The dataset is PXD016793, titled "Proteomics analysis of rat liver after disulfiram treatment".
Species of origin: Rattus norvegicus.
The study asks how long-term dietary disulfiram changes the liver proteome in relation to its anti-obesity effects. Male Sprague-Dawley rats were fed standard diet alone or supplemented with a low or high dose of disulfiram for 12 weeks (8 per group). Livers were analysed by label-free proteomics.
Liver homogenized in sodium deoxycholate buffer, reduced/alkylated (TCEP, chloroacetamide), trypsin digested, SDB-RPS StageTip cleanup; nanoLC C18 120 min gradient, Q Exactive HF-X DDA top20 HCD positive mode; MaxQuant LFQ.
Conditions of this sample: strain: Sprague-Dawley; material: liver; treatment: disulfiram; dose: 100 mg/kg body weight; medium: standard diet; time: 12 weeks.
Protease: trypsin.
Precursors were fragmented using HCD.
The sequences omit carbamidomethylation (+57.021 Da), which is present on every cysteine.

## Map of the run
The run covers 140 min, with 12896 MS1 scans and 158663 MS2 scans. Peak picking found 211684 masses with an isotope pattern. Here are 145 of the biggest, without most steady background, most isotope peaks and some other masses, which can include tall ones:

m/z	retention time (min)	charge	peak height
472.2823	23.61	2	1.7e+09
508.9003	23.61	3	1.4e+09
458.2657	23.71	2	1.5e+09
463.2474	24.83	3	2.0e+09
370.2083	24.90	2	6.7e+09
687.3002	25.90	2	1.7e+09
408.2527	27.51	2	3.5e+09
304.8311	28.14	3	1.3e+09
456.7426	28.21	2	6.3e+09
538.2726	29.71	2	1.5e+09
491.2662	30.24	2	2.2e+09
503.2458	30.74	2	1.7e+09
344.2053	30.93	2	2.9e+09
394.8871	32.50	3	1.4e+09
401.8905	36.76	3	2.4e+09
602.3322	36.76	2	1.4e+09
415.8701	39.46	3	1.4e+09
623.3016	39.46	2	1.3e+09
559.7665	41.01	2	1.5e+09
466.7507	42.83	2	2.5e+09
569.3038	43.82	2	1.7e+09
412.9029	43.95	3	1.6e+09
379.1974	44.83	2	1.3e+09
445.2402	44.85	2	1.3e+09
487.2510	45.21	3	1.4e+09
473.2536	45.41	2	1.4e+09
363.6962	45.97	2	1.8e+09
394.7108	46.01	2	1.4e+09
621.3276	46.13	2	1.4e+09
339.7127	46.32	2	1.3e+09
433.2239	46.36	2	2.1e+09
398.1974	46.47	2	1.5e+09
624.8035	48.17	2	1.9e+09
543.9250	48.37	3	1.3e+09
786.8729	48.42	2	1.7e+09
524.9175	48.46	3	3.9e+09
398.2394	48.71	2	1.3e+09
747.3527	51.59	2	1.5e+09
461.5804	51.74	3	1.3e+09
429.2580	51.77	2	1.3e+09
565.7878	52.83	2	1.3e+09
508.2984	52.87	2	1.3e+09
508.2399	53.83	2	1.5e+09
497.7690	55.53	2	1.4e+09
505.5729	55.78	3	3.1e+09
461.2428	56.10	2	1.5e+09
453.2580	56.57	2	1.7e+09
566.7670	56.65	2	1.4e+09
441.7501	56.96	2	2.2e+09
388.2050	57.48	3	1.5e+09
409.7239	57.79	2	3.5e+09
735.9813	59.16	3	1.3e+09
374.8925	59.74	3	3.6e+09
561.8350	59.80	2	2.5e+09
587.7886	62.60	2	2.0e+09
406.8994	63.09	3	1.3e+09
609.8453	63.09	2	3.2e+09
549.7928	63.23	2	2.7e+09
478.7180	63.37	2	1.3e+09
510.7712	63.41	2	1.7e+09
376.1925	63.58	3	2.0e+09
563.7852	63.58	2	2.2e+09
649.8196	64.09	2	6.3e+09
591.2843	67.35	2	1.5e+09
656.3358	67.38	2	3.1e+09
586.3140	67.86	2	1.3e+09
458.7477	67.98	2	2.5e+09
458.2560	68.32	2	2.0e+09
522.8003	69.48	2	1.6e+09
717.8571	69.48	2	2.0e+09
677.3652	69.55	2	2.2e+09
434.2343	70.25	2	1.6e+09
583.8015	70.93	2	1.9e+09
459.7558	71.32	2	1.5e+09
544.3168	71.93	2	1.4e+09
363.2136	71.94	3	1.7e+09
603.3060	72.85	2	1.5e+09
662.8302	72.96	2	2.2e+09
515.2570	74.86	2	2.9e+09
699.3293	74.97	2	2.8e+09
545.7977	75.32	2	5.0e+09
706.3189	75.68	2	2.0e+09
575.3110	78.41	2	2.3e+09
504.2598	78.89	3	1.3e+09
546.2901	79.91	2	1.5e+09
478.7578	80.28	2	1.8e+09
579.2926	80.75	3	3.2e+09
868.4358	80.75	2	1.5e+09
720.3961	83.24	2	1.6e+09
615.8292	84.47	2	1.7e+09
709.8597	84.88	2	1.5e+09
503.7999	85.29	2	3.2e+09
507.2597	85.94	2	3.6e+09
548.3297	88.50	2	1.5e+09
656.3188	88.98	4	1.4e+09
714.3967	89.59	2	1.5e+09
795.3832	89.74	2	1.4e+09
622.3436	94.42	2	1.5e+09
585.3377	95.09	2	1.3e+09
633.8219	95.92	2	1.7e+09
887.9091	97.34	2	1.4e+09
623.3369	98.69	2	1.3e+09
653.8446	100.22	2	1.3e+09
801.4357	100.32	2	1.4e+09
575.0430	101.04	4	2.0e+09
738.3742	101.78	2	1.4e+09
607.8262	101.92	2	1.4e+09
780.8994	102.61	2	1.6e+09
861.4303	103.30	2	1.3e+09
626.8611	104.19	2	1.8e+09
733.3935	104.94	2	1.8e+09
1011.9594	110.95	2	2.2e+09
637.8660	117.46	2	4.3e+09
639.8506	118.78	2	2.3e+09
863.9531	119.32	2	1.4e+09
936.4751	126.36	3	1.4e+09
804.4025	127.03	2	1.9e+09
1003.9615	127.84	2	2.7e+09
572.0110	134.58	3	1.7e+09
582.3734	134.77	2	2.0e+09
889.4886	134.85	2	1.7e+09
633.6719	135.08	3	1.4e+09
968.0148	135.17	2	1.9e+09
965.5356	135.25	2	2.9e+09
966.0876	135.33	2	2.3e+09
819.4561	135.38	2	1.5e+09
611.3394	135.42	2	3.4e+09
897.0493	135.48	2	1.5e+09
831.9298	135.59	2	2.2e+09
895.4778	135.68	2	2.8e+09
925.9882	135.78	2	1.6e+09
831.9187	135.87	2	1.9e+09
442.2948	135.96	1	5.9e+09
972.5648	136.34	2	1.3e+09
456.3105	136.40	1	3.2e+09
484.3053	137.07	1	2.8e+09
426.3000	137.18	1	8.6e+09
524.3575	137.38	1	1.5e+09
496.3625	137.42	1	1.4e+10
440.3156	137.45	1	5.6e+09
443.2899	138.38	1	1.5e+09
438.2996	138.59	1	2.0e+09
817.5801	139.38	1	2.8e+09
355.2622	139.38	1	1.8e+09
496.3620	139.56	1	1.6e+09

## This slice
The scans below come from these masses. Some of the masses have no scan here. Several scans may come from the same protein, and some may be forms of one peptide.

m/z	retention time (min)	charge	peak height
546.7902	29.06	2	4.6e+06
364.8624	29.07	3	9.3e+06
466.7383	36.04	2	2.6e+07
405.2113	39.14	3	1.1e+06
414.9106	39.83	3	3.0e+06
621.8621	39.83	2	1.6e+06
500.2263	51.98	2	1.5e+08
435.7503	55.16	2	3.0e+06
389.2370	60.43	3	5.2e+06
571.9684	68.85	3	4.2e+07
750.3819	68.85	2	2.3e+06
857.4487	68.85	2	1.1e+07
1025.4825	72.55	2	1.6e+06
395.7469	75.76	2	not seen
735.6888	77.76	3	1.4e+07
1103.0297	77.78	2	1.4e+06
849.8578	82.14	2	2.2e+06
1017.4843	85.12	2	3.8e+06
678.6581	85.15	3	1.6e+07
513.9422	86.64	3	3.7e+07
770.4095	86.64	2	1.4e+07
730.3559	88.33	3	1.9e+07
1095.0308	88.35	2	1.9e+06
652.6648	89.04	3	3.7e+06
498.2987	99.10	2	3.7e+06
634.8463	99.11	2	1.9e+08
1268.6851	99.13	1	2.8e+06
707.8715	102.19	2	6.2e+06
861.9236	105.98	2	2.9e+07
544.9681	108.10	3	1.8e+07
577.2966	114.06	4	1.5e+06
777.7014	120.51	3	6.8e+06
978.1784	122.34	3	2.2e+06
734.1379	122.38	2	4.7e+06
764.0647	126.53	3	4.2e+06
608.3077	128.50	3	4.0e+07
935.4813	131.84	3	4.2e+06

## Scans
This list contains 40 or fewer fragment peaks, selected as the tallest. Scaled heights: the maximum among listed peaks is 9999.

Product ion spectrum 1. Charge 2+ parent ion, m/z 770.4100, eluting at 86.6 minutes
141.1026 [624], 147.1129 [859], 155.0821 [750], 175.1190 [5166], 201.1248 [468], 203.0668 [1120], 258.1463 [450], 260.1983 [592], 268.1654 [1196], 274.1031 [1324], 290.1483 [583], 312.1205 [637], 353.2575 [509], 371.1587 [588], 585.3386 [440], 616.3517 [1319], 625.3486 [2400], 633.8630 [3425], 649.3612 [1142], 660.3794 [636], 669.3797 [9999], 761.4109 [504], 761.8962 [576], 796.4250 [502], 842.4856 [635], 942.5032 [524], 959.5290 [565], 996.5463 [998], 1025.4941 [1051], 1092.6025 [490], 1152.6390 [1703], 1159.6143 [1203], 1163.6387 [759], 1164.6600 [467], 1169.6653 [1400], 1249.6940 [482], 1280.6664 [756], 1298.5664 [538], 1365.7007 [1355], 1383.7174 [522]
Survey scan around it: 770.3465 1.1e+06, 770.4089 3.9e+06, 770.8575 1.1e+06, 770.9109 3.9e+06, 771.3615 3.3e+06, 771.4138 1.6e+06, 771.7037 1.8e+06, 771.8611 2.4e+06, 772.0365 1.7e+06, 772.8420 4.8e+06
Interpreted peaks: 175.1190 y1 | 203.0668 b2 | 274.1031 b3 | 290.1483 y2 | 371.1587 b4 | 585.3386 y10^2+ | 616.3517 y5 | 625.3486 y11-NH3^2+ | 633.8630 y11^2+ | 660.3794 y12-H2O^2+ | 669.3797 y12^2+ | 761.4109 parent-H2O^2+ | 761.8962 parent-NH3^2+ | 942.5032 y8-NH3 | 959.5290 y8 | 1152.6390 y10-NH3 | 1169.6653 y10 | 1249.6940 y11-NH3 | 1365.7007 b13
Peptide call: SDAPPLTLEGIRDR [99%]
From: Acyl carrier protein (Ndufab1, A6I8V9)

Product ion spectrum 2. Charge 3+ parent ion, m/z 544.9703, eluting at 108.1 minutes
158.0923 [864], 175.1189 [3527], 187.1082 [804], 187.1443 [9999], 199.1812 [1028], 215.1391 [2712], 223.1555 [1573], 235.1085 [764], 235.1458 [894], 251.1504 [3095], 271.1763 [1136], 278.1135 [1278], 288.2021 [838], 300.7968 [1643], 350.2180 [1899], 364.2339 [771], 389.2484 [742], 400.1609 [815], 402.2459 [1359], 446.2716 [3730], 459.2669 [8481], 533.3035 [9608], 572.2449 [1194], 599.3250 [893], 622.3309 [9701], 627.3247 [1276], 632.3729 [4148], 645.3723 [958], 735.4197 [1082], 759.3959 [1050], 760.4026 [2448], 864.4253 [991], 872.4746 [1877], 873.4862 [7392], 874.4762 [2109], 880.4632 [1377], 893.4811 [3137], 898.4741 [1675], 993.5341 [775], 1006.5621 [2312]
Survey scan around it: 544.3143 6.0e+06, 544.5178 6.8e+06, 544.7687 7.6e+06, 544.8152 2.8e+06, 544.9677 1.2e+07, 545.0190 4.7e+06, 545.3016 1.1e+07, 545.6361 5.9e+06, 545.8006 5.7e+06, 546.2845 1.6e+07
Interpreted peaks: 158.0923 y1-NH3 | 175.1189 y1 | 271.1763 y2-NH3 | 278.1135 b3 | 288.2021 y2 | 350.2180 internal-VLH | 364.2339 internal-LHI | 402.2459 y3 | 459.2669 y4 | 622.3309 y5 | 627.3247 b6 | 735.4197 y6 | 880.4632 b9-H2O | 893.4811 y8 | 898.4741 b9 | 1006.5621 y9
Peptide call: GGYVLHIGTIYGNLR [90%]
From: Alanine--tRNA ligase, cytoplasmic (Aars1, P50475)

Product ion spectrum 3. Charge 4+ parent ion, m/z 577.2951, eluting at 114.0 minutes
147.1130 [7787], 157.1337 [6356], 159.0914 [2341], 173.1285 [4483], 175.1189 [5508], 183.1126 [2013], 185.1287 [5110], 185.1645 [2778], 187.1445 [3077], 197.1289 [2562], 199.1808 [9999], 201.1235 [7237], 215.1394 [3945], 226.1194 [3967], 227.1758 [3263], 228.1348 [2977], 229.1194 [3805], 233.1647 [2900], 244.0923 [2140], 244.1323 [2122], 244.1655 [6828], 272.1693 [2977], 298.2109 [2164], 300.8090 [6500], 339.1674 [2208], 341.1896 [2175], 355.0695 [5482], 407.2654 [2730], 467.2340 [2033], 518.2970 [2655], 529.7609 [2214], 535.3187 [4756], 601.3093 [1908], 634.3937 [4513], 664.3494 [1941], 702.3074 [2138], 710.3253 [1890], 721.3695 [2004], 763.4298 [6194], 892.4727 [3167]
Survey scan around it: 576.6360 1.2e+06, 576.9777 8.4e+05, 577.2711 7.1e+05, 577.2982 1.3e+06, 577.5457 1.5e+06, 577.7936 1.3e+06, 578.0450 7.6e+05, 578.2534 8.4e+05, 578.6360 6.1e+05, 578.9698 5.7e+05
Interpreted peaks: 147.1130 y1 | 226.1194 b2-H2O | 244.1323 b2 | 407.2654 y3 | 518.2970 y4-NH3 | 529.7609 b9^2+ | 535.3187 y4 | 634.3937 y5 | 702.3074 b6 | 763.4298 y6 | 892.4727 y7
Peptide call: KDPDM(+15.99)VKDIINEEEVQFLK [99%]
From: Alanine--tRNA ligase, cytoplasmic (Aars1, P50475)

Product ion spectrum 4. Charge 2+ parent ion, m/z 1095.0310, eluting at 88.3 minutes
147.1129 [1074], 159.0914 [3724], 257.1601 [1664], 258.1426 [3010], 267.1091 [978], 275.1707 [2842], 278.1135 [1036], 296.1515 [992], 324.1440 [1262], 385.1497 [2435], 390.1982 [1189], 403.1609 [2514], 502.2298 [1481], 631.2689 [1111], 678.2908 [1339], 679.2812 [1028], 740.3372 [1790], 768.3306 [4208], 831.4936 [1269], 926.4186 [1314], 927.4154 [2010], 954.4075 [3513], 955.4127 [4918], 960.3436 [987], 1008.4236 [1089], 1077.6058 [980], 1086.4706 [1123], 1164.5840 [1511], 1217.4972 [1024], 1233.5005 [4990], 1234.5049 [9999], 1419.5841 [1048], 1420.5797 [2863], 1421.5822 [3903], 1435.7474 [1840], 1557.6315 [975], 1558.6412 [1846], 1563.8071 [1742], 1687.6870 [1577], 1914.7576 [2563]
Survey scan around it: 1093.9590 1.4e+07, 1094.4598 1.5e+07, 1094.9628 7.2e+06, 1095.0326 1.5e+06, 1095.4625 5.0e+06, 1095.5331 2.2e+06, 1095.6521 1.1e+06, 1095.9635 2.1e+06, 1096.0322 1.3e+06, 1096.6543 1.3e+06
Interpreted peaks: 147.1129 y1 | 278.1135 b3 | 831.4936 y8 | 1164.5840 y11 | 1435.7474 y14 | 1563.8071 y16
Peptide call: GYGYGQGAGTLSMDKGESLGIK [90%]
From: Cysteine and glycine-rich protein 1 (Csrp1, P47875)
Apparently also in the isolation window: DTWVEHWPEAEECQDQK [z=2] - 275.1707 y2 | 390.1982 y3 | 403.1609 b3 | 502.2298 b4 | 631.2689 b5 | 678.2908 y5 | 768.3306 b6 | 954.4075 b7 | 1233.5005 y10 | 1419.5841 y11

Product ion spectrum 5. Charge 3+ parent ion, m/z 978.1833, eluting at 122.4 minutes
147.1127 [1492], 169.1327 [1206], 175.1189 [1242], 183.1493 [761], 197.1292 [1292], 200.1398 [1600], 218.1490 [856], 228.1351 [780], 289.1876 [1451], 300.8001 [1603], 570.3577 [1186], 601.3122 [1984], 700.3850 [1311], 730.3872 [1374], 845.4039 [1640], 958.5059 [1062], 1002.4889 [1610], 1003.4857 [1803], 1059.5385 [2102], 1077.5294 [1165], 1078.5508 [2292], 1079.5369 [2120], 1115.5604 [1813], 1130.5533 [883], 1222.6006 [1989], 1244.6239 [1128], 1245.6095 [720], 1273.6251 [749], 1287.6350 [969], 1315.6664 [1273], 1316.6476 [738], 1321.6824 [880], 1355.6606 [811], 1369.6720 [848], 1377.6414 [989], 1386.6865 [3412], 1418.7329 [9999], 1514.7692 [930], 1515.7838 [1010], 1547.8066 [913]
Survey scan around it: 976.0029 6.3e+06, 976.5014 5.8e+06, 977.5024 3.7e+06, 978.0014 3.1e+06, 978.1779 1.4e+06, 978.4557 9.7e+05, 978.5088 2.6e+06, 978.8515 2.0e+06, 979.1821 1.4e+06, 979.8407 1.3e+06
Interpreted peaks: 147.1127 y1 | 169.1327 internal-PV-CO | 197.1292 internal-PV | 200.1398 y2-H2O | 218.1490 y2 | 289.1876 y3 | 570.3577 y6 | 601.3122 b5 | 700.3850 b6 | 730.3872 y7 | 845.4039 y8 | 958.5059 y9 | 1002.4889 b9 | 1003.4857 b9 isotope | 1059.5385 y10 | 1115.5604 b10 | 1222.6006 y11 | 1244.6239 b11 | 1315.6664 b12 | 1321.6824 y12 | 1369.6720 b13-NH3 | 1386.6865 b13 | 1418.7329 y13 | 1514.7692 b14 | 1515.7838 b14 isotope
Peptide call: KTEEIVNGMIEAAKPVYTLDCPLAAAK [90%]
From: Alanine--tRNA ligase, cytoplasmic (Aars1, P50475)

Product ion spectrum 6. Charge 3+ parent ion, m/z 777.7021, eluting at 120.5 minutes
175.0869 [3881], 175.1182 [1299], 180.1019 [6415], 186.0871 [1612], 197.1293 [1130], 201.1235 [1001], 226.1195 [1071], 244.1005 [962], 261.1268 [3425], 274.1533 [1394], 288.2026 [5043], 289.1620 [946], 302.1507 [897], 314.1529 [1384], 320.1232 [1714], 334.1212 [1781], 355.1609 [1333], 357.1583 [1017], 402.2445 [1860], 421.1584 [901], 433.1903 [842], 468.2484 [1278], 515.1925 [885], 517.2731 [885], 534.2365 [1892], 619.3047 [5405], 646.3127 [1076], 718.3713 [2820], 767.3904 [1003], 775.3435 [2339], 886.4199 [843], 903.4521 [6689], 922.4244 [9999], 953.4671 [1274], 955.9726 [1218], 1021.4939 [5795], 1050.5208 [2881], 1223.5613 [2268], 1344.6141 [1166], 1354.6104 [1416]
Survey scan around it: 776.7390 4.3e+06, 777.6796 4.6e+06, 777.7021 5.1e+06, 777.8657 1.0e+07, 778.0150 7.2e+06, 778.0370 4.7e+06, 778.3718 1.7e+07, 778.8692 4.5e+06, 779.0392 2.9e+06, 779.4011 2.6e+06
Interpreted peaks: 197.1293 b2-CH4SO | 261.1268 b2 | 357.1583 b3-CH4SO | 421.1584 b3 | 767.3904 y6 | 953.4671 y8 | 955.9726 y16^2+ | 1344.6141 y11
Peptide call: LM(+15.99)CPQEIVDYIADKKDVYD [90%]
From: Acyl carrier protein (Ndufab1, A6I8V9)
Apparently also in the isolation window: VTM(+15.99)WVFEEDIGGR [z=2] - 175.1182 y1 | 201.1235 b2 | 289.1620 y3 | 402.2445 y4 | 517.2731 y5 | 534.2365 b4 | 646.3127 y6 | 922.4244 y8 | 1021.4939 y9 | 1354.6104 y11

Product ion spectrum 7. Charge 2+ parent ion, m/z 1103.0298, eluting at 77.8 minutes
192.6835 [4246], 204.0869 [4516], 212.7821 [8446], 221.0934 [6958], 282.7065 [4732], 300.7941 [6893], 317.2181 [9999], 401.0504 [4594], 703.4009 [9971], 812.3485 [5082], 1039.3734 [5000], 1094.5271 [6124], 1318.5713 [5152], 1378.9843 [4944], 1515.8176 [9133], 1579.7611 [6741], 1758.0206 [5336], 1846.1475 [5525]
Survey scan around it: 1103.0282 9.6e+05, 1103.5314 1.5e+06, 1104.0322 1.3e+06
Interpreted peaks: 221.0934 b2 | 317.2181 y3 | 703.4009 y7 | 1094.5271 parent-NH3^2+
Peptide call: GYGYGQGAGTLSM(+15.99)DKGESLGIK [60%]
From: Cysteine and glycine-rich protein 1 (Csrp1, P47875), if the peptide is right

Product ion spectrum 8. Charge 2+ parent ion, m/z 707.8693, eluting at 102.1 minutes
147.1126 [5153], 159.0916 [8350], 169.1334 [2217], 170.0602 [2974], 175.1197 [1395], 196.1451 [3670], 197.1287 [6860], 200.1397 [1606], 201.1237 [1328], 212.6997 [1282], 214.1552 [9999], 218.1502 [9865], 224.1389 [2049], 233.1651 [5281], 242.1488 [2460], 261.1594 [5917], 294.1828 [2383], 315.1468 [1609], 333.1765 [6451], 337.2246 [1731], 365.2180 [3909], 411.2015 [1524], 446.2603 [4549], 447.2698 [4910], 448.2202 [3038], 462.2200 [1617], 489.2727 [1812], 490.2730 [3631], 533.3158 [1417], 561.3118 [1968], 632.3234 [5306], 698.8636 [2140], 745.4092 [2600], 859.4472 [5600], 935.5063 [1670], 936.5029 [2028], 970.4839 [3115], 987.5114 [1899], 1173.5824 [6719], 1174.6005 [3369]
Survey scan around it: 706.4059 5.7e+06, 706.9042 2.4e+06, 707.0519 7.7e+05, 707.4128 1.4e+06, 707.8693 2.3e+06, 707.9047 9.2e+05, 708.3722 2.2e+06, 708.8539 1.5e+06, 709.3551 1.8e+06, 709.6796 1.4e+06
Interpreted peaks: 147.1126 y1 | 159.0916 imm W | 200.1397 y2-H2O | 201.1237 y2-NH3 | 214.1552 a2 | 218.1502 y2 | 224.1389 b2-H2O | 242.1488 b2 | 315.1468 internal-WQ | 411.2015 b3-NH3 | 462.2200 y4 | 632.3234 y6 | 698.8636 parent-H2O^2+ | 745.4092 y7 | 859.4472 y8 | 935.5063 b8-H2O | 936.5029 b8-NH3 | 970.4839 y9-NH3 | 987.5114 y9 | 1173.5824 y10
Peptide call: QIWQNLGLDEAK [95%]
From: Alanine--tRNA ligase, cytoplasmic (Aars1, P50475)

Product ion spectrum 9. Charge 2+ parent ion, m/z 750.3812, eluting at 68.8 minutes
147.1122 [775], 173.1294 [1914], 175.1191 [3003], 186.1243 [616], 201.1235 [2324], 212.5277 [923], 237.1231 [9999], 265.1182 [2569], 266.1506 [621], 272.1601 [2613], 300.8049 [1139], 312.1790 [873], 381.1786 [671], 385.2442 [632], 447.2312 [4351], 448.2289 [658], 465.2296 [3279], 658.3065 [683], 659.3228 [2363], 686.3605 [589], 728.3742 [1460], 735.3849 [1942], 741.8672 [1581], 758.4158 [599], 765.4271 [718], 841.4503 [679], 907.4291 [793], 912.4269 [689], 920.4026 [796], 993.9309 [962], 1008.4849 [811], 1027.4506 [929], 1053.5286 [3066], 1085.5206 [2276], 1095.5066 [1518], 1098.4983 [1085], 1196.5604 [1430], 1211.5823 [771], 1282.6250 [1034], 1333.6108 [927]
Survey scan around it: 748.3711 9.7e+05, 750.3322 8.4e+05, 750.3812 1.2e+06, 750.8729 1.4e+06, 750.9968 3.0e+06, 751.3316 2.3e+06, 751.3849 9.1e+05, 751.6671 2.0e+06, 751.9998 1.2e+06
Interpreted peaks: 173.1294 a2 | 175.1191 y1 | 201.1235 b2 | 272.1601 b3 | 385.2442 b4 | 447.2312 y4 | 465.2296 y9^2+ | 741.8672 parent-NH3^2+ | 841.4503 b9 | 912.4269 y9-NH3 | 1027.4506 y10-NH3 | 1053.5286 b11 | 1098.4983 y11-NH3 | 1211.5823 y12-NH3 | 1282.6250 y13-NH3
Peptide call: TVALADGGRPDNTGR [99%]
From: Alanine--tRNA ligase, cytoplasmic (Aars1, P50475)

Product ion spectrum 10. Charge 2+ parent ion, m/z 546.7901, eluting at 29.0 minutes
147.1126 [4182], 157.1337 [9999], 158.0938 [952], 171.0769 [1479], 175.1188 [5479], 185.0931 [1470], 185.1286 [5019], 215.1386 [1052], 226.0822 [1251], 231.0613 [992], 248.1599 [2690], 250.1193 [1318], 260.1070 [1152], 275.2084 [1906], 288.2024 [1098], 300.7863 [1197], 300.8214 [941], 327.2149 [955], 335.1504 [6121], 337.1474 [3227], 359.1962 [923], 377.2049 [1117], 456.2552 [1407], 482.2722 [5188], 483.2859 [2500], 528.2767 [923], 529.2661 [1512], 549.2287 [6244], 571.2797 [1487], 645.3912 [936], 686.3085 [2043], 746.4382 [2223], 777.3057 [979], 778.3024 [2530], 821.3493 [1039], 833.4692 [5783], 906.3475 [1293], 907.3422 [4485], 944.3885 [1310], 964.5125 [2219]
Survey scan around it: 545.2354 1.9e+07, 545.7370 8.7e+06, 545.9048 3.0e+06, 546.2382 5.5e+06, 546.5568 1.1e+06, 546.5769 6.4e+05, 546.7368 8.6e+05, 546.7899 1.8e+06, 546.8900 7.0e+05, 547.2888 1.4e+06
Interpreted peaks: 147.1126 y1 | 260.1070 b3 | 275.2084 y2 | 645.3912 y5 | 746.4382 y6 | 833.4692 y7 | 964.5125 y8
Peptide call: GAMSTEQIKK [99%]
From: Alanine--tRNA ligase, cytoplasmic (Aars1, P50475)
Apparently also in the isolation window: RVAEDDEDDDVETK [z=3] - 248.1599 y2 | 327.2149 b3 | 377.2049 y3 | 456.2552 b4 | 571.2797 b5 | 686.3085 b6 | 821.3493 y7

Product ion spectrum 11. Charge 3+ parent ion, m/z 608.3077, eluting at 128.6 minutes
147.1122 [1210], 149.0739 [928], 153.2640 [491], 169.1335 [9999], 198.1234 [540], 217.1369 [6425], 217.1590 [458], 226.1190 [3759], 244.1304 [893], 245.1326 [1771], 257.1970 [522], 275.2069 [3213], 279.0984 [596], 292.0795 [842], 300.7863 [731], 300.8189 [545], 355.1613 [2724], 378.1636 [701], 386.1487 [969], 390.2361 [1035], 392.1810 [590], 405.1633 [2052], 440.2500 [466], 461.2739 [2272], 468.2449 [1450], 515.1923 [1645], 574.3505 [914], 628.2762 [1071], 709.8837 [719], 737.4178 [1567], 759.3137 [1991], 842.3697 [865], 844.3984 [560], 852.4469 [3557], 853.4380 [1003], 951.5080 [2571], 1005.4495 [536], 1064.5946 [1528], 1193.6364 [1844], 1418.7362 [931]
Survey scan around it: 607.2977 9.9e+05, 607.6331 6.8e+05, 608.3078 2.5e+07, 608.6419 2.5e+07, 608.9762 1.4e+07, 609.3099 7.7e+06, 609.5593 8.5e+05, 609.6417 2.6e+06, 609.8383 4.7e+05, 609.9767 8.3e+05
Interpreted peaks: 147.1122 y1 | 198.1234 internal-PQ-CO | 217.1369 a2 | 226.1190 internal-PQ | 244.1304 internal-DK | 245.1326 b2 | 257.1970 y2-H2O | 275.2069 y2 | 279.0984 internal-DY | 292.0795 internal-MC | 355.1613 internal-PQE | 378.1636 internal-VDY | 386.1487 internal-CPQ | 390.2361 y3 | 392.1810 internal-DYI | 405.1633 b3 | 461.2739 y4 | 468.2449 internal-PQEI | 515.1923 internal-CPQE | 574.3505 y5 | 709.8837 y12^2+ | 737.4178 y6 | 759.3137 b6 | 852.4469 y7 | 951.5080 y8 | 1064.5946 y9 | 1193.6364 y10 | 1418.7362 y12
Peptide call: LMCPQEIVDYIADKK [99%]
From: Acyl carrier protein (Ndufab1, A6I8V9)

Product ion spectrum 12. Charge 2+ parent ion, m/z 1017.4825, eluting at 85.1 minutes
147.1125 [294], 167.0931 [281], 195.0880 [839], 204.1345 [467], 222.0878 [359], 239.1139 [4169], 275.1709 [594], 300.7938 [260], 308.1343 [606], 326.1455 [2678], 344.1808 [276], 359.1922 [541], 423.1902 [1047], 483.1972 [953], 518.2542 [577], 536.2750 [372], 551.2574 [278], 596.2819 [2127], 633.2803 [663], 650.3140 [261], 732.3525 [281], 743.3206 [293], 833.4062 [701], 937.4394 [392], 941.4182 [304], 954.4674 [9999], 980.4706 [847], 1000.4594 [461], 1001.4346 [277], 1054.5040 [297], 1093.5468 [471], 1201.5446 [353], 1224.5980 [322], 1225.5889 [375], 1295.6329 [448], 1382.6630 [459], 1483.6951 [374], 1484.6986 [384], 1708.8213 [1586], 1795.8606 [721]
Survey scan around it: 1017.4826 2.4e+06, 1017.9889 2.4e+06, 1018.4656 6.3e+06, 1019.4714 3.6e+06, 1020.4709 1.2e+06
Interpreted peaks: 147.1125 y1 | 204.1345 y2 | 239.1139 b2 | 275.1709 y3 | 308.1343 b3-H2O | 326.1455 b3 | 423.1902 b4 | 518.2542 y5 | 551.2574 b5 | 633.2803 y6 | 732.3525 y7 | 833.4062 y8 | 941.4182 b9 | 980.4706 y9 | 1054.5040 b10 | 1093.5468 y10 | 1201.5446 b11 | 1224.5980 y11 | 1295.6329 y12 | 1382.6630 y13 | 1483.6951 y14 | 1484.6986 y14 isotope | 1708.8213 y16 | 1795.8606 y17
Peptide call: THSPQTSAMLFTVDNEAGK [99%]
From: Alanine--tRNA ligase, cytoplasmic (Aars1, P50475)

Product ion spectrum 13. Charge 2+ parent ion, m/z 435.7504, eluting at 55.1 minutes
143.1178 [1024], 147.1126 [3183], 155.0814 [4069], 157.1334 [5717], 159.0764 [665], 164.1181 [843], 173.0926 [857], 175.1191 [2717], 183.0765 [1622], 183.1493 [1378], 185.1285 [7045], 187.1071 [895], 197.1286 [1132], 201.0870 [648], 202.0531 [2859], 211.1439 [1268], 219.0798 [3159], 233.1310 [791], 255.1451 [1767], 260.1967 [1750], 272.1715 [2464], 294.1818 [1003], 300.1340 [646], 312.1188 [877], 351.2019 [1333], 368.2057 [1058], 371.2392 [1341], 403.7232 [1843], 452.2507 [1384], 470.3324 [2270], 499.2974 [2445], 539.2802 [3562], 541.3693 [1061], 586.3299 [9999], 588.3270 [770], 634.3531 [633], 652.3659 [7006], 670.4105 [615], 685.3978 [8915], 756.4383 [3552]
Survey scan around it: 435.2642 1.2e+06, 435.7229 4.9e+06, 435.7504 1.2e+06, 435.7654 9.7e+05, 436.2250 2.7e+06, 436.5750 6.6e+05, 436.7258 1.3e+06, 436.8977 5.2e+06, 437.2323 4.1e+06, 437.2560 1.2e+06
Interpreted peaks: 147.1126 y1 | 173.0926 a2 | 183.0765 b2-H2O | 201.0870 b2 | 260.1967 y2 | 312.1188 b3-H2O | 470.3324 y4 | 541.3693 y5 | 670.4105 y6
Peptide call: EAEAPILK [90%]
From: Apoptotic chromatin condensation inducer in the nucleus (Acin1, E9PST5)
Apparently also in the isolation window: LAVSQVPR [z=2] - 175.1191 y1 | 185.1285 b2 | 272.1715 y2 | 371.2392 y3 | 499.2974 y4 | 586.3299 y5 | 685.3978 y6 | 756.4383 y7

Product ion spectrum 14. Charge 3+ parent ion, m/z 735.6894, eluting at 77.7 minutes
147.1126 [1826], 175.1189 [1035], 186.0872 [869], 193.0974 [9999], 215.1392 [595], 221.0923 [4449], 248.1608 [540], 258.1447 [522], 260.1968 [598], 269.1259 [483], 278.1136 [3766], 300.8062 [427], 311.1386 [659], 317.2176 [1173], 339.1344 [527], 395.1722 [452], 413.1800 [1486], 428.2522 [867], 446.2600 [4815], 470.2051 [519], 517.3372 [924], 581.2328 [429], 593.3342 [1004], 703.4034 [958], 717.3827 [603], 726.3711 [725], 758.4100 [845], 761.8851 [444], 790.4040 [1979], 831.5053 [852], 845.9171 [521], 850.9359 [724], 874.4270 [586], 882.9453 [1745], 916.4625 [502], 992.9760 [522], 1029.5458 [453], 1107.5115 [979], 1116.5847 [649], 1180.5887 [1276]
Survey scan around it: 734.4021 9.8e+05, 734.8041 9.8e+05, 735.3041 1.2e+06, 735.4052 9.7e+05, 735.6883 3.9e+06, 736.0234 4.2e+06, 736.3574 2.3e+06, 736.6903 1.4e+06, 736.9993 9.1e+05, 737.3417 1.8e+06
Against scan 4, the neutral mass is about 16.00 Da heavier. Shared peaks include scan 4's b3, y1 and y8. Shifted by that mass: scan 4's y11 to 1180.5887.
Interpreted peaks: 147.1126 y1 | 186.0872 internal-GQ | 193.0974 a2 | 215.1392 internal-TL | 221.0923 b2 | 258.1447 internal-SLG | 260.1968 y2 | 278.1136 b3 | 317.2176 y3 | 517.3372 y5 | 703.4034 y7 | 726.3711 y14^2+ | 758.4100 y16-CH4SO^2+ | 761.8851 y15^2+ | 790.4040 y16^2+ | 831.5053 y8 | 845.9171 y17-NH3^2+ | 874.4270 y18-NH3^2+ | 882.9453 y18^2+ | 992.9760 y20^2+ | 1116.5847 y11-CH4SO | 1180.5887 y11
Peptide call: GYGYGQGAGTLSM(+15.99)DKGESLGIK [99%]
From: Cysteine and glycine-rich protein 1 (Csrp1, P47875)

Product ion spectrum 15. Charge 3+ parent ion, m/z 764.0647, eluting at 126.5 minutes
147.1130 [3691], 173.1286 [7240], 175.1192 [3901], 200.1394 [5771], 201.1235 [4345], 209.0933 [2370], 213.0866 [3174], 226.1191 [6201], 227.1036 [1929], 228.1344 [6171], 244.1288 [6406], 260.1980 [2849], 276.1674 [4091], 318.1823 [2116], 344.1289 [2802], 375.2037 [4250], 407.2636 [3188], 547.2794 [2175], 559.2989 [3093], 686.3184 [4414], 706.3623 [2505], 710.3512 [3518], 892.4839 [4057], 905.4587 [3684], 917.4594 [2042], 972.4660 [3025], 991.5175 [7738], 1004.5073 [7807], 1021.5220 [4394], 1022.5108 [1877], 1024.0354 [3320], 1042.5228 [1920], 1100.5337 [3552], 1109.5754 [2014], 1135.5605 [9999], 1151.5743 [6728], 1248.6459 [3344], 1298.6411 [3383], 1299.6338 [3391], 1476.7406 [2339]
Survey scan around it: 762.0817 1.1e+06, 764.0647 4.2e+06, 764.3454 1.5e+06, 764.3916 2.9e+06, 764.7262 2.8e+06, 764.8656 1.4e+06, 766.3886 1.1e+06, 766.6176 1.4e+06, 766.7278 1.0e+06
Compared with scan 3, this peptide measures about 15.98 Da lighter. Recurring here: that scan's b2, y1, y3 and y7. Shifted by that mass: scan 3's b6 to 686.3184.
Interpreted peaks: 147.1130 y1 | 200.1394 internal-IN-CO | 213.0866 internal-DP | 226.1191 b2-H2O | 227.1036 b2-NH3 | 228.1344 internal-IN | 244.1288 b2 | 260.1980 y2 | 344.1289 internal-PDM | 375.2037 internal-VQF | 407.2636 y3 | 686.3184 b6 | 892.4839 y7 | 1021.5220 y8 | 1024.0354 y17^2+ | 1042.5228 b9 | 1135.5605 y9 | 1248.6459 y10 | 1476.7406 y12
Peptide call: KDPDMVKDIINEEEVQFLK [90%]
From: Alanine--tRNA ligase, cytoplasmic (Aars1, P50475)

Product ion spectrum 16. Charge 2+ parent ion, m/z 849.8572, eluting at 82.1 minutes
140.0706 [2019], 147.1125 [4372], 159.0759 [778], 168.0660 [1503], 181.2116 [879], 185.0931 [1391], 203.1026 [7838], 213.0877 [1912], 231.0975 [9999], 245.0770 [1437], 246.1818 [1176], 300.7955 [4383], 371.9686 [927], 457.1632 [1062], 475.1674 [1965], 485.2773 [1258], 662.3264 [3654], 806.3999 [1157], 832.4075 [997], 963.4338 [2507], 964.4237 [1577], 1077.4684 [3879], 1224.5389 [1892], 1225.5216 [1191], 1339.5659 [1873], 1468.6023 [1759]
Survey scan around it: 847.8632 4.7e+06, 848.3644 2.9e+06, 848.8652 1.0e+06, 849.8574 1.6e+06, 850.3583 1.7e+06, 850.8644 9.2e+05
Interpreted peaks: 147.1125 y1 | 203.1026 a2 | 213.0877 b2-H2O | 231.0975 b2 | 245.0770 internal-ED | 246.1818 y2 | 457.1632 b4-H2O | 475.1674 b4 | 485.2773 y4-NH3 | 662.3264 y5 | 963.4338 y7 | 1077.4684 y8 | 1224.5389 y9 | 1339.5659 y10 | 1468.6023 y11
Peptide call: TEEDFNDWCQQVK [99%]
From: Cysteine protease ATG4B (Atg4b, A0A0G2QC33)

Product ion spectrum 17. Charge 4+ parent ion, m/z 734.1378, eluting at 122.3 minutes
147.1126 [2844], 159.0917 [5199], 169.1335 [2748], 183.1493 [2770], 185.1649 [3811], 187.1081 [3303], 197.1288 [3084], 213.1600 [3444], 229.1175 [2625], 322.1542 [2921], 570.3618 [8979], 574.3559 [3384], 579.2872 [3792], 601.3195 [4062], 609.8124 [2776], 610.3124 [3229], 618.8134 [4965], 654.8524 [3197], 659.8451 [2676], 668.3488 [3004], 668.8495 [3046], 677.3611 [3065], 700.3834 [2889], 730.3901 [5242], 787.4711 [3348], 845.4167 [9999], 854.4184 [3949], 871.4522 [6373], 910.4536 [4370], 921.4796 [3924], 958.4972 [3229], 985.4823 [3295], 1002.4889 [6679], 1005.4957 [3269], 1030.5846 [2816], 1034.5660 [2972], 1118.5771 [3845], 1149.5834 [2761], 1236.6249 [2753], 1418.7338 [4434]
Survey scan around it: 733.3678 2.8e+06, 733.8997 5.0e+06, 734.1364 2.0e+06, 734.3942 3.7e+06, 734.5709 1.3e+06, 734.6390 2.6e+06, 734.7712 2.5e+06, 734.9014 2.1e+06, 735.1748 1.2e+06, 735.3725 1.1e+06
Interpreted peaks: 147.1126 y1 | 570.3618 y6 | 601.3195 b5 | 700.3834 b6 | 730.3901 y7 | 845.4167 y8 | 854.4184 b8-NH3 | 871.4522 b8 | 958.4972 y9 | 1002.4889 b9 | 1418.7338 y13
Peptide call: KTEEIVNGMIEAAKPVYTLDCPLAAAK via the M+1 peak [90%]
From: Alanine--tRNA ligase, cytoplasmic (Aars1, P50475)

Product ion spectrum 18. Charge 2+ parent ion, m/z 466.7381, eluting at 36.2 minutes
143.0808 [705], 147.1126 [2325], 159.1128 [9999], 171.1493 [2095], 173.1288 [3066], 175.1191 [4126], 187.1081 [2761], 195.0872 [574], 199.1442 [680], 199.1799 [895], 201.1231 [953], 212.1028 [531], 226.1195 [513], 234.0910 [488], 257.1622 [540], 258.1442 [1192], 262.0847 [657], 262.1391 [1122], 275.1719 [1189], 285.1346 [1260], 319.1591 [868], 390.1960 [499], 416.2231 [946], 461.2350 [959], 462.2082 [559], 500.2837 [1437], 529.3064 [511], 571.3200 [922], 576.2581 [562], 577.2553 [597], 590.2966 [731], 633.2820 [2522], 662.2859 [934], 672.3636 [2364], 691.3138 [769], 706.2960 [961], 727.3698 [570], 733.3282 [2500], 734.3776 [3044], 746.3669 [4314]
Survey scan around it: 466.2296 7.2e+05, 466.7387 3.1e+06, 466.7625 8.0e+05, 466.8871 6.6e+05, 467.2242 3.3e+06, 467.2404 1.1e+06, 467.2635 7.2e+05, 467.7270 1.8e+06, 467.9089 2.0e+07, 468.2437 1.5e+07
Interpreted peaks: 147.1126 y1 | 159.1128 a2 | 187.1081 b2 | 257.1622 y2-H2O | 258.1442 y2-NH3 | 275.1719 y2 | 390.1960 y3 | 461.2350 y4 | 576.2581 y5 | 633.2820 y6 | 746.3669 y7
Peptide call: SVLGDADQK [99%]
From: Alanine--tRNA ligase, cytoplasmic (Aars1, P50475)

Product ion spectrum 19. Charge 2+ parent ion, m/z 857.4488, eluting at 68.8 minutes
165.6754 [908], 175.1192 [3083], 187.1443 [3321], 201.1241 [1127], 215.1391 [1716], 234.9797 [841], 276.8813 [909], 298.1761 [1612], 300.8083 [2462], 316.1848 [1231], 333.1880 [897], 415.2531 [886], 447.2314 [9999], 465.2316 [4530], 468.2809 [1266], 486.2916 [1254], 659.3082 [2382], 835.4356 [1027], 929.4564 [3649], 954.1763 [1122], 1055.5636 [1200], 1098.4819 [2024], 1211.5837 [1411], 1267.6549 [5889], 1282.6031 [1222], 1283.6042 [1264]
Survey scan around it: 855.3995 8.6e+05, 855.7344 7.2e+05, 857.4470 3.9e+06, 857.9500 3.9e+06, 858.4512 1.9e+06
Compared with scan 9, this peptide measures about 214.14 Da heavier. The two peak together, so the shorter may have broken off the longer in the ion source. Shared peaks include scan 9's y1, y4 and y9^2+. Moved by the same mass: that scan's b2 to 415.2531 (b4 here), b3 to 486.2916 (b5 here), b11 to 1267.6549 (b13 here).
Interpreted peaks: 175.1192 y1 | 187.1443 a2 | 201.1241 internal-TV | 215.1391 b2 | 298.1761 b3-H2O | 316.1848 b3 | 333.1880 y3 | 415.2531 b4 | 447.2314 y4 | 465.2316 y9^2+ | 468.2809 b5-H2O | 486.2916 b5 | 659.3082 y6 | 929.4564 y9 | 1098.4819 y11-NH3 | 1211.5837 y12-NH3 | 1267.6549 b13 | 1282.6031 y13-NH3 | 1283.6042 y13-NH3 isotope
Peptide call: TITVALADGGRPDNTGR [99%]
From: Alanine--tRNA ligase, cytoplasmic (Aars1, P50475)

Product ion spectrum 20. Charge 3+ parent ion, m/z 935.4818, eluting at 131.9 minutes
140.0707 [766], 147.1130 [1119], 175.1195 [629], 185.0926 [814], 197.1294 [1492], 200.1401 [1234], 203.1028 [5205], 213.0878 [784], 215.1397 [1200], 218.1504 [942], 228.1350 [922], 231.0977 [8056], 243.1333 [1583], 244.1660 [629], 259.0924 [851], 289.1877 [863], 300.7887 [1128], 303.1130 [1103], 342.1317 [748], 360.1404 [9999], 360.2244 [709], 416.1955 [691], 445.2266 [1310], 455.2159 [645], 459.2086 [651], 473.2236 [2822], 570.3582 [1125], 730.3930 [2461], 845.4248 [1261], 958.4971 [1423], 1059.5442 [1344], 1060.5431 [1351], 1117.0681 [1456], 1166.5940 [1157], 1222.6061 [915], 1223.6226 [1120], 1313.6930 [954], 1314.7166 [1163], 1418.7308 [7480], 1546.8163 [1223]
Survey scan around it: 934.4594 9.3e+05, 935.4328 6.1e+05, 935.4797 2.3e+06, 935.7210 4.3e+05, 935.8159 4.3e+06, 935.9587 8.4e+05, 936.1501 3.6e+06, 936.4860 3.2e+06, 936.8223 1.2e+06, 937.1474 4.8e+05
Relative to scan 5, this peptide measures about 128.10 Da lighter. The peaks in common include that scan's y2, y3, y6, y7, y9, y10, y11 and y13.
Interpreted peaks: 147.1130 y1 | 197.1294 internal-PV | 200.1401 y2-H2O | 203.1028 a2 | 213.0878 b2-H2O | 215.1397 internal-TL | 218.1504 y2 | 231.0977 b2 | 243.1333 internal-EI | 259.0924 internal-EE | 289.1877 y3 | 303.1130 internal-NGM | 342.1317 b3-H2O | 360.1404 b3 | 360.2244 y4 | 416.1955 internal-NGMI | 445.2266 a4 | 455.2159 b4-H2O | 473.2236 b4 | 570.3582 y6 | 730.3930 y7 | 845.4248 y8 | 958.4971 y9 | 1059.5442 y10 | 1060.5431 y10 isotope | 1117.0681 y21^2+ | 1166.5940 y22^2+ | 1222.6061 y11 | 1418.7308 y13 | 1546.8163 y14
Peptide call: TEEIVNGMIEAAKPVYTLDCPLAAAK [99%]
From: Alanine--tRNA ligase, cytoplasmic (Aars1, P50475)

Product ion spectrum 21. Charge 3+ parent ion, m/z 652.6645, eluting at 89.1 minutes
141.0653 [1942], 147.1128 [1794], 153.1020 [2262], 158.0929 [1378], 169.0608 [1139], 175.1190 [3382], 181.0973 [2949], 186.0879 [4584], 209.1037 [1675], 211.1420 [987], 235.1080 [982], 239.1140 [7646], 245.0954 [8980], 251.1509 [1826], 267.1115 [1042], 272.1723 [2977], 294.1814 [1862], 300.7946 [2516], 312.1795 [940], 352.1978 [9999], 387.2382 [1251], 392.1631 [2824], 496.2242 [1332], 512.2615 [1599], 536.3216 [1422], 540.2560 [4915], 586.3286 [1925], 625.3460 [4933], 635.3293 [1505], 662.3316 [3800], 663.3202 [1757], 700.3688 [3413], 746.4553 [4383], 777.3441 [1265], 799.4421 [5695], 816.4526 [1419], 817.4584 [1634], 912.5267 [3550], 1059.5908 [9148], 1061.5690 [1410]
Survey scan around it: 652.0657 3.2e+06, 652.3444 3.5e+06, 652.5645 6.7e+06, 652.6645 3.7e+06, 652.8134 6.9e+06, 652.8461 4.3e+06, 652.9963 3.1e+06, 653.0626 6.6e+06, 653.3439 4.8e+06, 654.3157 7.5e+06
Interpreted peaks: 158.0929 a2 | 169.0608 b2-NH3 | 175.1190 y1 | 186.0879 b2 | 536.3216 y4 | 746.4553 y6 | 1059.5908 y9
Peptide call: ANIGDAHAM(+15.99)GQQPITFLR [90%]
From: alanine transaminase (Gpt2, A0A0G2JV84)
Apparently also in the isolation window: PM(+15.99)FIVNTNVPR [z=2] - 245.0954 b2 | 272.1723 y2 | 392.1631 b3 | 586.3286 y5 | 700.3688 y6 | 799.4421 y7 | 912.5267 y8

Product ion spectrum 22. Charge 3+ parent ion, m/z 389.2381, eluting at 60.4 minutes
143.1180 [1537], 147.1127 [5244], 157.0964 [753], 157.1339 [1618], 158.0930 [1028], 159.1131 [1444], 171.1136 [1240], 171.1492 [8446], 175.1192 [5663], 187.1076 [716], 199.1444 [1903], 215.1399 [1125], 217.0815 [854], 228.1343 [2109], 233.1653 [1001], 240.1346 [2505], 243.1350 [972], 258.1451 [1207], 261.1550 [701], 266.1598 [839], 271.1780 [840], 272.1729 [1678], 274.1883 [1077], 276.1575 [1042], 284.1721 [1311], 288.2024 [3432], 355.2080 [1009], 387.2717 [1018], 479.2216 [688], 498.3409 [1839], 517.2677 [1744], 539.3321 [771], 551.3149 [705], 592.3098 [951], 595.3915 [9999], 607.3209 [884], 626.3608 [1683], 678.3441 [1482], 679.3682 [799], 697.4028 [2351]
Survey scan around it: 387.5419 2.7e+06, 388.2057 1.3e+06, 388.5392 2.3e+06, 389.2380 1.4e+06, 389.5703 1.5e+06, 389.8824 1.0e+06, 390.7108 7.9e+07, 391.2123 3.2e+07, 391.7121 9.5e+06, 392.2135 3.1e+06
Interpreted peaks: 158.0930 y1-NH3 | 171.1492 a2 | 175.1192 y1 | 199.1444 b2 | 240.1346 internal-EK-H2O | 258.1451 internal-EK | 271.1780 y2-NH3 | 288.2024 y2 | 498.3409 y4 | 595.3915 y5
Peptide call: VVDEKPPIIR [98%]
From: Apoptotic chromatin condensation inducer in the nucleus (Acin1, E9PST5)

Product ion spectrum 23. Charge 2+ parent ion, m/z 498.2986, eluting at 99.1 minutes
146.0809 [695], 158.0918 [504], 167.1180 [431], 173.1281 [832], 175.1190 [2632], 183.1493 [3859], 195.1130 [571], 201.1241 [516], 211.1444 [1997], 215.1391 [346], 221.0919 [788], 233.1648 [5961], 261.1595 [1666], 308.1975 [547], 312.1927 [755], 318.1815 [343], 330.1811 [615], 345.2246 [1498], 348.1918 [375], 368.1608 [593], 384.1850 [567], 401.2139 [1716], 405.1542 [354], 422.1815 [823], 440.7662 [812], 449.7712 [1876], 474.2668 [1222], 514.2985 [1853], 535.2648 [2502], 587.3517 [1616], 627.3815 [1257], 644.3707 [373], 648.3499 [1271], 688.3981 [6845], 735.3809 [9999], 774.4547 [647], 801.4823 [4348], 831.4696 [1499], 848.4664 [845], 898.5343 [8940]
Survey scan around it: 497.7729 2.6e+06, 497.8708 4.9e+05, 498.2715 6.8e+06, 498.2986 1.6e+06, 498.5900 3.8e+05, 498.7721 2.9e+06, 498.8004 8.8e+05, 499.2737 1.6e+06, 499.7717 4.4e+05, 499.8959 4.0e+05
Interpreted peaks: 158.0918 y1-NH3 | 167.1180 a2 | 175.1190 y1 | 183.1493 internal-PL-CO | 195.1130 b2 | 211.1444 internal-PL | 215.1391 internal-LT | 308.1975 b3 | 312.1927 internal-PLT | 345.2246 y3 | 440.7662 y8-H2O^2+ | 449.7712 y8^2+ | 474.2668 y4 | 587.3517 y5 | 688.3981 y6 | 801.4823 y7 | 898.5343 y8
Peptide call: PPLTLEGIR [99%]
From: Acyl carrier protein (Ndufab1, A6I8V9)

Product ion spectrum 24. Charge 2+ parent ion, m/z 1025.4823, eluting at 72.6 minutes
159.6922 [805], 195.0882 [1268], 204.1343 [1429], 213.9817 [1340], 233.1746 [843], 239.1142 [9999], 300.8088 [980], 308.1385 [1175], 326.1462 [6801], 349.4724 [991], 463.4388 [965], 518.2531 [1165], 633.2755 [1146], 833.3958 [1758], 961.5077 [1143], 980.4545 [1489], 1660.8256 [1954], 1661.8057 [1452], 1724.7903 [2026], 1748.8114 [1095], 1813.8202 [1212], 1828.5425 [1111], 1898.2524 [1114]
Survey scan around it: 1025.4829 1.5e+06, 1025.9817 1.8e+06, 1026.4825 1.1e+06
Compared with scan 12, the neutral mass is about 16.00 Da heavier. The peaks in common include that scan's b2, b3, y2, y5, y6, y8 and y9. Moved by the same mass: scan 12's y16 to 1724.7903.
Interpreted peaks: 204.1343 y2 | 239.1142 b2 | 308.1385 b3-H2O | 326.1462 b3 | 518.2531 y5 | 633.2755 y6 | 833.3958 y8 | 980.4545 y9 | 1724.7903 y16
Peptide call: THSPQTSAM(+15.99)LFTVDNEAGK [90%]
From: Alanine--tRNA ligase, cytoplasmic (Aars1, P50475)

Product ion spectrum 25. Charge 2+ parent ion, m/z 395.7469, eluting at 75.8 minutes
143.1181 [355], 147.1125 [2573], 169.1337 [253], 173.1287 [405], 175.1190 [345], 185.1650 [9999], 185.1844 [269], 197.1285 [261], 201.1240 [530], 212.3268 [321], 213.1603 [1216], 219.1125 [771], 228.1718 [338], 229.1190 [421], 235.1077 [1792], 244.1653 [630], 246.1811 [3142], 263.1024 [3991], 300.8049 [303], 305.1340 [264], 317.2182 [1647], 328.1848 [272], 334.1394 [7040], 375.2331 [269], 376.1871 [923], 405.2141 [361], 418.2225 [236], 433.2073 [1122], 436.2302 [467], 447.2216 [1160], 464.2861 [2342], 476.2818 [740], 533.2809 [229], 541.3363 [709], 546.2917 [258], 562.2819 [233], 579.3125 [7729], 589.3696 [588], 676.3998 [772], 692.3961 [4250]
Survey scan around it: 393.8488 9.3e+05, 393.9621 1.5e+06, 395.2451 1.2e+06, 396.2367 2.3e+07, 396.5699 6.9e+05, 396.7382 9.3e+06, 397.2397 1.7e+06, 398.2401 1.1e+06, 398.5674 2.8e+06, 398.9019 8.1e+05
Interpreted peaks: 147.1125 y1 | 185.1650 a2 | 213.1603 b2 | 228.1718 y2-H2O | 246.1811 y2 | 317.2182 y3 | 464.2861 y4
Peptide call: VINFAVK [80%]
From: Cystatin D (Cst5, D4AAU9), if the peptide is right

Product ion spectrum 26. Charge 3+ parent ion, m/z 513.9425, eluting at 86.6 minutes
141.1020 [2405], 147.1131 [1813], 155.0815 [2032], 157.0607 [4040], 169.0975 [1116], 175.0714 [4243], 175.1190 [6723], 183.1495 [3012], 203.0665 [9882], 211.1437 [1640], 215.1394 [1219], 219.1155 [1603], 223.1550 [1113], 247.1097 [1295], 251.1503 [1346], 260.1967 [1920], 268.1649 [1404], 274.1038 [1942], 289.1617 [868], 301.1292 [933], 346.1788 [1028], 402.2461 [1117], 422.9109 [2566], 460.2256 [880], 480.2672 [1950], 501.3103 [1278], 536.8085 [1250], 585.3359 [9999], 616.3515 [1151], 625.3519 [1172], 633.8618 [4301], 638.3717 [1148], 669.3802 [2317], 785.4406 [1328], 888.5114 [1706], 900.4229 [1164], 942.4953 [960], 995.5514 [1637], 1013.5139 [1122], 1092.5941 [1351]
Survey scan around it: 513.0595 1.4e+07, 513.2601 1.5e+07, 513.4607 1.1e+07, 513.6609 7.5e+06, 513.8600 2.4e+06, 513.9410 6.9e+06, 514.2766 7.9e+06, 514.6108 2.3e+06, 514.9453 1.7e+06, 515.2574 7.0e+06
Same neutral mass as scan 1, at another charge and at about the same time. Recurring here: scan 1's b2, b3, y1, y5, y10^2+, y11^2+ and y12^2+.
Interpreted peaks: 141.1020 internal-AP-CO | 169.0975 internal-AP | 175.0714 a2 | 175.1190 y1 | 183.1495 internal-PL-CO | 203.0665 b2 | 211.1437 internal-PL | 215.1394 internal-LT | 274.1038 b3 | 422.9109 y11^3+ | 480.2672 y8^2+ | 536.8085 y9^2+ | 585.3359 y10^2+ | 616.3515 y5 | 625.3519 y11-NH3^2+ | 633.8618 y11^2+ | 669.3802 y12^2+ | 942.4953 y8-NH3
Peptide call: SDAPPLTLEGIRDR [99%]
From: Acyl carrier protein (Ndufab1, A6I8V9)

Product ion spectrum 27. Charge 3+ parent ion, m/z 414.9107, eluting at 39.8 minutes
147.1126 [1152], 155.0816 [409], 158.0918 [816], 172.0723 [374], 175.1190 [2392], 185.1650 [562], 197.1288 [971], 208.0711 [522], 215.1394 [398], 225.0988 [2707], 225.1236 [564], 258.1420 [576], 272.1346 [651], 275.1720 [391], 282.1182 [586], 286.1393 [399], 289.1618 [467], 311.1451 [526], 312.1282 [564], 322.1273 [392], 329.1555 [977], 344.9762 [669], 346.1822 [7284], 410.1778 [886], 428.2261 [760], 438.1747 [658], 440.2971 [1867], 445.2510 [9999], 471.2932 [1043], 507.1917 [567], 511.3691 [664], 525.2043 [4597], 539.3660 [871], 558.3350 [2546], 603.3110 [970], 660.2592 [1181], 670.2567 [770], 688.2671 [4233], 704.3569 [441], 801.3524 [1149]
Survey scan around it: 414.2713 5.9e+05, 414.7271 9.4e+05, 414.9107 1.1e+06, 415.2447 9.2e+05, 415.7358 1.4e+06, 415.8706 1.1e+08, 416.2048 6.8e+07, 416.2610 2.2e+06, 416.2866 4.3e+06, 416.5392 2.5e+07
Interpreted peaks: 147.1126 y1 | 258.1420 y2-NH3 | 275.1720 y2 | 440.2971 b4 | 511.3691 a5 | 539.3660 b5 | 603.3110 y6 | 704.3569 y7
Peptide call: RIVAVTGAEAQK [90%]
From: Alanine--tRNA ligase, cytoplasmic (Aars1, P50475)
Apparently also in the isolation window: SHGQDYLVGNR [z=3] - 175.1190 y1 | 225.0988 b2 | 282.1182 b3 | 289.1618 y2 | 346.1822 y3 | 410.1778 b4 | 445.2510 y4 | 525.2043 b5 | 558.3350 y5 | 688.2671 b6 | 801.3524 b7

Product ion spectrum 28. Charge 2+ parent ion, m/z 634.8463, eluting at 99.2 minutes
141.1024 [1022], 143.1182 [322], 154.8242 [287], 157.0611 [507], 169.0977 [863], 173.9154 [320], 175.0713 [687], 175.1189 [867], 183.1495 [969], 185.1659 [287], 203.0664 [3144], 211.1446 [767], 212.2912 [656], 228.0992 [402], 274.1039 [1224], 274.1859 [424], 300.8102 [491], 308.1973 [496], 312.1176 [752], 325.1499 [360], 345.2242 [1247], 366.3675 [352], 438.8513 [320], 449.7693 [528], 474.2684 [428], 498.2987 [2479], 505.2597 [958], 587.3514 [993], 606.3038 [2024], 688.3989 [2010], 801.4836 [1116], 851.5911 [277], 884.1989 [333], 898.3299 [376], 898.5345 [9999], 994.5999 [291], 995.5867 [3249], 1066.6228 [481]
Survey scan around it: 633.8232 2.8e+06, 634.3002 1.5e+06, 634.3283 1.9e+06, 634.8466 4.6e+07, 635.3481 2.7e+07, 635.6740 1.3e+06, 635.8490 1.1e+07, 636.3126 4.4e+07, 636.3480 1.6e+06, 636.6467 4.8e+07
Compared with scan 1, the neutral mass is about 271.13 Da lighter. The peaks in common include scan 1's b2, b3 and y1. Shifted by that mass, divided by the ion's charge: scan 1's y5 to 345.2242 (y3 here), y8 to 688.3989 (y6 here), y10 to 898.5345 (y8 here), y10^2+ to 449.7693 (y8^2+ here), y11^2+ to 498.2987 (y9^2+ here).
Interpreted peaks: 141.1024 internal-AP-CO | 169.0977 internal-AP | 175.0713 a2 | 175.1189 y1 | 183.1495 internal-PL-CO | 203.0664 b2 | 211.1446 internal-PL | 274.1039 b3 | 308.1973 internal-PPL | 345.2242 y3 | 449.7693 y8^2+ | 474.2684 y4 | 498.2987 y9^2+ | 587.3514 y5 | 688.3989 y6 | 801.4836 y7 | 898.5345 y8 | 995.5867 y9 | 1066.6228 y10
Peptide call: SDAPPLTLEGIR [99%]
From: Acyl carrier protein (Ndufab1, A6I8V9)

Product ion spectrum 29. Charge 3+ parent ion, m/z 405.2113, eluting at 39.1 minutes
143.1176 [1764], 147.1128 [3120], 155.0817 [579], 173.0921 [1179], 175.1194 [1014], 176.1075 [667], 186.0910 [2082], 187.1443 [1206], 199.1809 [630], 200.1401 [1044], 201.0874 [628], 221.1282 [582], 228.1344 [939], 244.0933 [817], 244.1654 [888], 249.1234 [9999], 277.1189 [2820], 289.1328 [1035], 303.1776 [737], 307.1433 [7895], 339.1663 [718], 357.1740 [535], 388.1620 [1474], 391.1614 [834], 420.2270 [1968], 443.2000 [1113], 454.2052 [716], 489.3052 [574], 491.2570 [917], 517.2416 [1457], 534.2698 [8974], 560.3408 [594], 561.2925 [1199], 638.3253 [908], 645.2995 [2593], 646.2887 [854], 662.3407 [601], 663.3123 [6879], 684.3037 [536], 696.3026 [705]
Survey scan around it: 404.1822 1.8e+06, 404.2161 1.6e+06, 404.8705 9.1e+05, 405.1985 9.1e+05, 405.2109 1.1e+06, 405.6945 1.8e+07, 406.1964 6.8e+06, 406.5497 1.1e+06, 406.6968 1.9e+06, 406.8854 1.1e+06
Interpreted peaks: 147.1128 y1 | 454.2052 b5 | 489.3052 y5 | 560.3408 y6
Peptide call: HSSAAAEASAALK [65%]
From: alanine transaminase (Gpt2, A0A0G2JV84), if the peptide is right

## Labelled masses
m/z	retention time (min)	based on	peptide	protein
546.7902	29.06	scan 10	GAMSTEQIKK	Aars1
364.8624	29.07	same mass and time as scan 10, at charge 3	GAMSTEQIKK	Aars1
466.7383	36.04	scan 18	SVLGDADQK	Aars1
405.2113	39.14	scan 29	HSSAAAEASAALK (uncertain)	Gpt2, if the peptide is right
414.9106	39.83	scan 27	RIVAVTGAEAQK	Aars1
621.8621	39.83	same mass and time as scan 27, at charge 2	RIVAVTGAEAQK	Aars1
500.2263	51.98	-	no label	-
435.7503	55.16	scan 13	EAEAPILK	Acin1
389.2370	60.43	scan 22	VVDEKPPIIR	Acin1
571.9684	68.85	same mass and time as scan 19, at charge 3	TITVALADGGRPDNTGR	Aars1
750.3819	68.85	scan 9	TVALADGGRPDNTGR	Aars1
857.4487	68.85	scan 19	TITVALADGGRPDNTGR	Aars1
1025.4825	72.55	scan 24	THSPQTSAM(+15.99)LFTVDNEAGK	Aars1
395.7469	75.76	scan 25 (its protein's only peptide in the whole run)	VINFAVK (uncertain)	Cst5, if the peptide is right (rests on one peptide)
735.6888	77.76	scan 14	GYGYGQGAGTLSM(+15.99)DKGESLGIK	Csrp1
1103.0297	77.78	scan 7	GYGYGQGAGTLSM(+15.99)DKGESLGIK (uncertain)	Csrp1, if the peptide is right
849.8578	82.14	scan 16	TEEDFNDWCQQVK	Atg4b
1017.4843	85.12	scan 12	THSPQTSAMLFTVDNEAGK	Aars1
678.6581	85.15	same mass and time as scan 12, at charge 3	THSPQTSAMLFTVDNEAGK	Aars1
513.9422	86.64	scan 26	SDAPPLTLEGIRDR	Ndufab1
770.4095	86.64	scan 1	SDAPPLTLEGIRDR	Ndufab1
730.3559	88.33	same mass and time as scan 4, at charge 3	GYGYGQGAGTLSMDKGESLGIK	Csrp1
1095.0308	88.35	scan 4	GYGYGQGAGTLSMDKGESLGIK	Csrp1
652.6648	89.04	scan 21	ANIGDAHAM(+15.99)GQQPITFLR	Gpt2
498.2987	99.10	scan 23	PPLTLEGIR	Ndufab1
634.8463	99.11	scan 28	SDAPPLTLEGIR	Ndufab1
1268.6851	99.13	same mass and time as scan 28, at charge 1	SDAPPLTLEGIR	Ndufab1
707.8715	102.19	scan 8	QIWQNLGLDEAK	Aars1
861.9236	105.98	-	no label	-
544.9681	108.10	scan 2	GGYVLHIGTIYGNLR	Aars1
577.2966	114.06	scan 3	KDPDM(+15.99)VKDIINEEEVQFLK	Aars1
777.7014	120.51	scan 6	LM(+15.99)CPQEIVDYIADKKDVYD	Ndufab1
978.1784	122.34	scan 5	KTEEIVNGMIEAAKPVYTLDCPLAAAK	Aars1
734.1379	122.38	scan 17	KTEEIVNGMIEAAKPVYTLDCPLAAAK via the M+1 peak	Aars1
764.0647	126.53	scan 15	KDPDMVKDIINEEEVQFLK	Aars1
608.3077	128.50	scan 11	LMCPQEIVDYIADKK	Ndufab1
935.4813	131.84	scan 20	TEEIVNGMIEAAKPVYTLDCPLAAAK	Aars1

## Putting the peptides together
- Scans 1, 6, 11, 23, 26 and 28: 5 peptides of Acyl carrier protein (Ndufab1, A6I8V9). These scans cover residues 69-82 and 138-156 of its 156 residues.
- Scans 2, 3, 5, 8, 9, 10, 12, 15, 17, 18, 19, 20, 24 and 27: 11 peptides of Alanine--tRNA ligase, cytoplasmic (Aars1, P50475). These scans cover residues 154-165, 304-320, 366-384, 570-584, 617-625, 642-677, 751-762 and 880-898 of its 968 residues.
- Scans 13 and 22: 2 peptides of Apoptotic chromatin condensation inducer in the nucleus (Acin1, E9PST5). These scans cover residues 295-302 and 320-329 of its 1339 residues.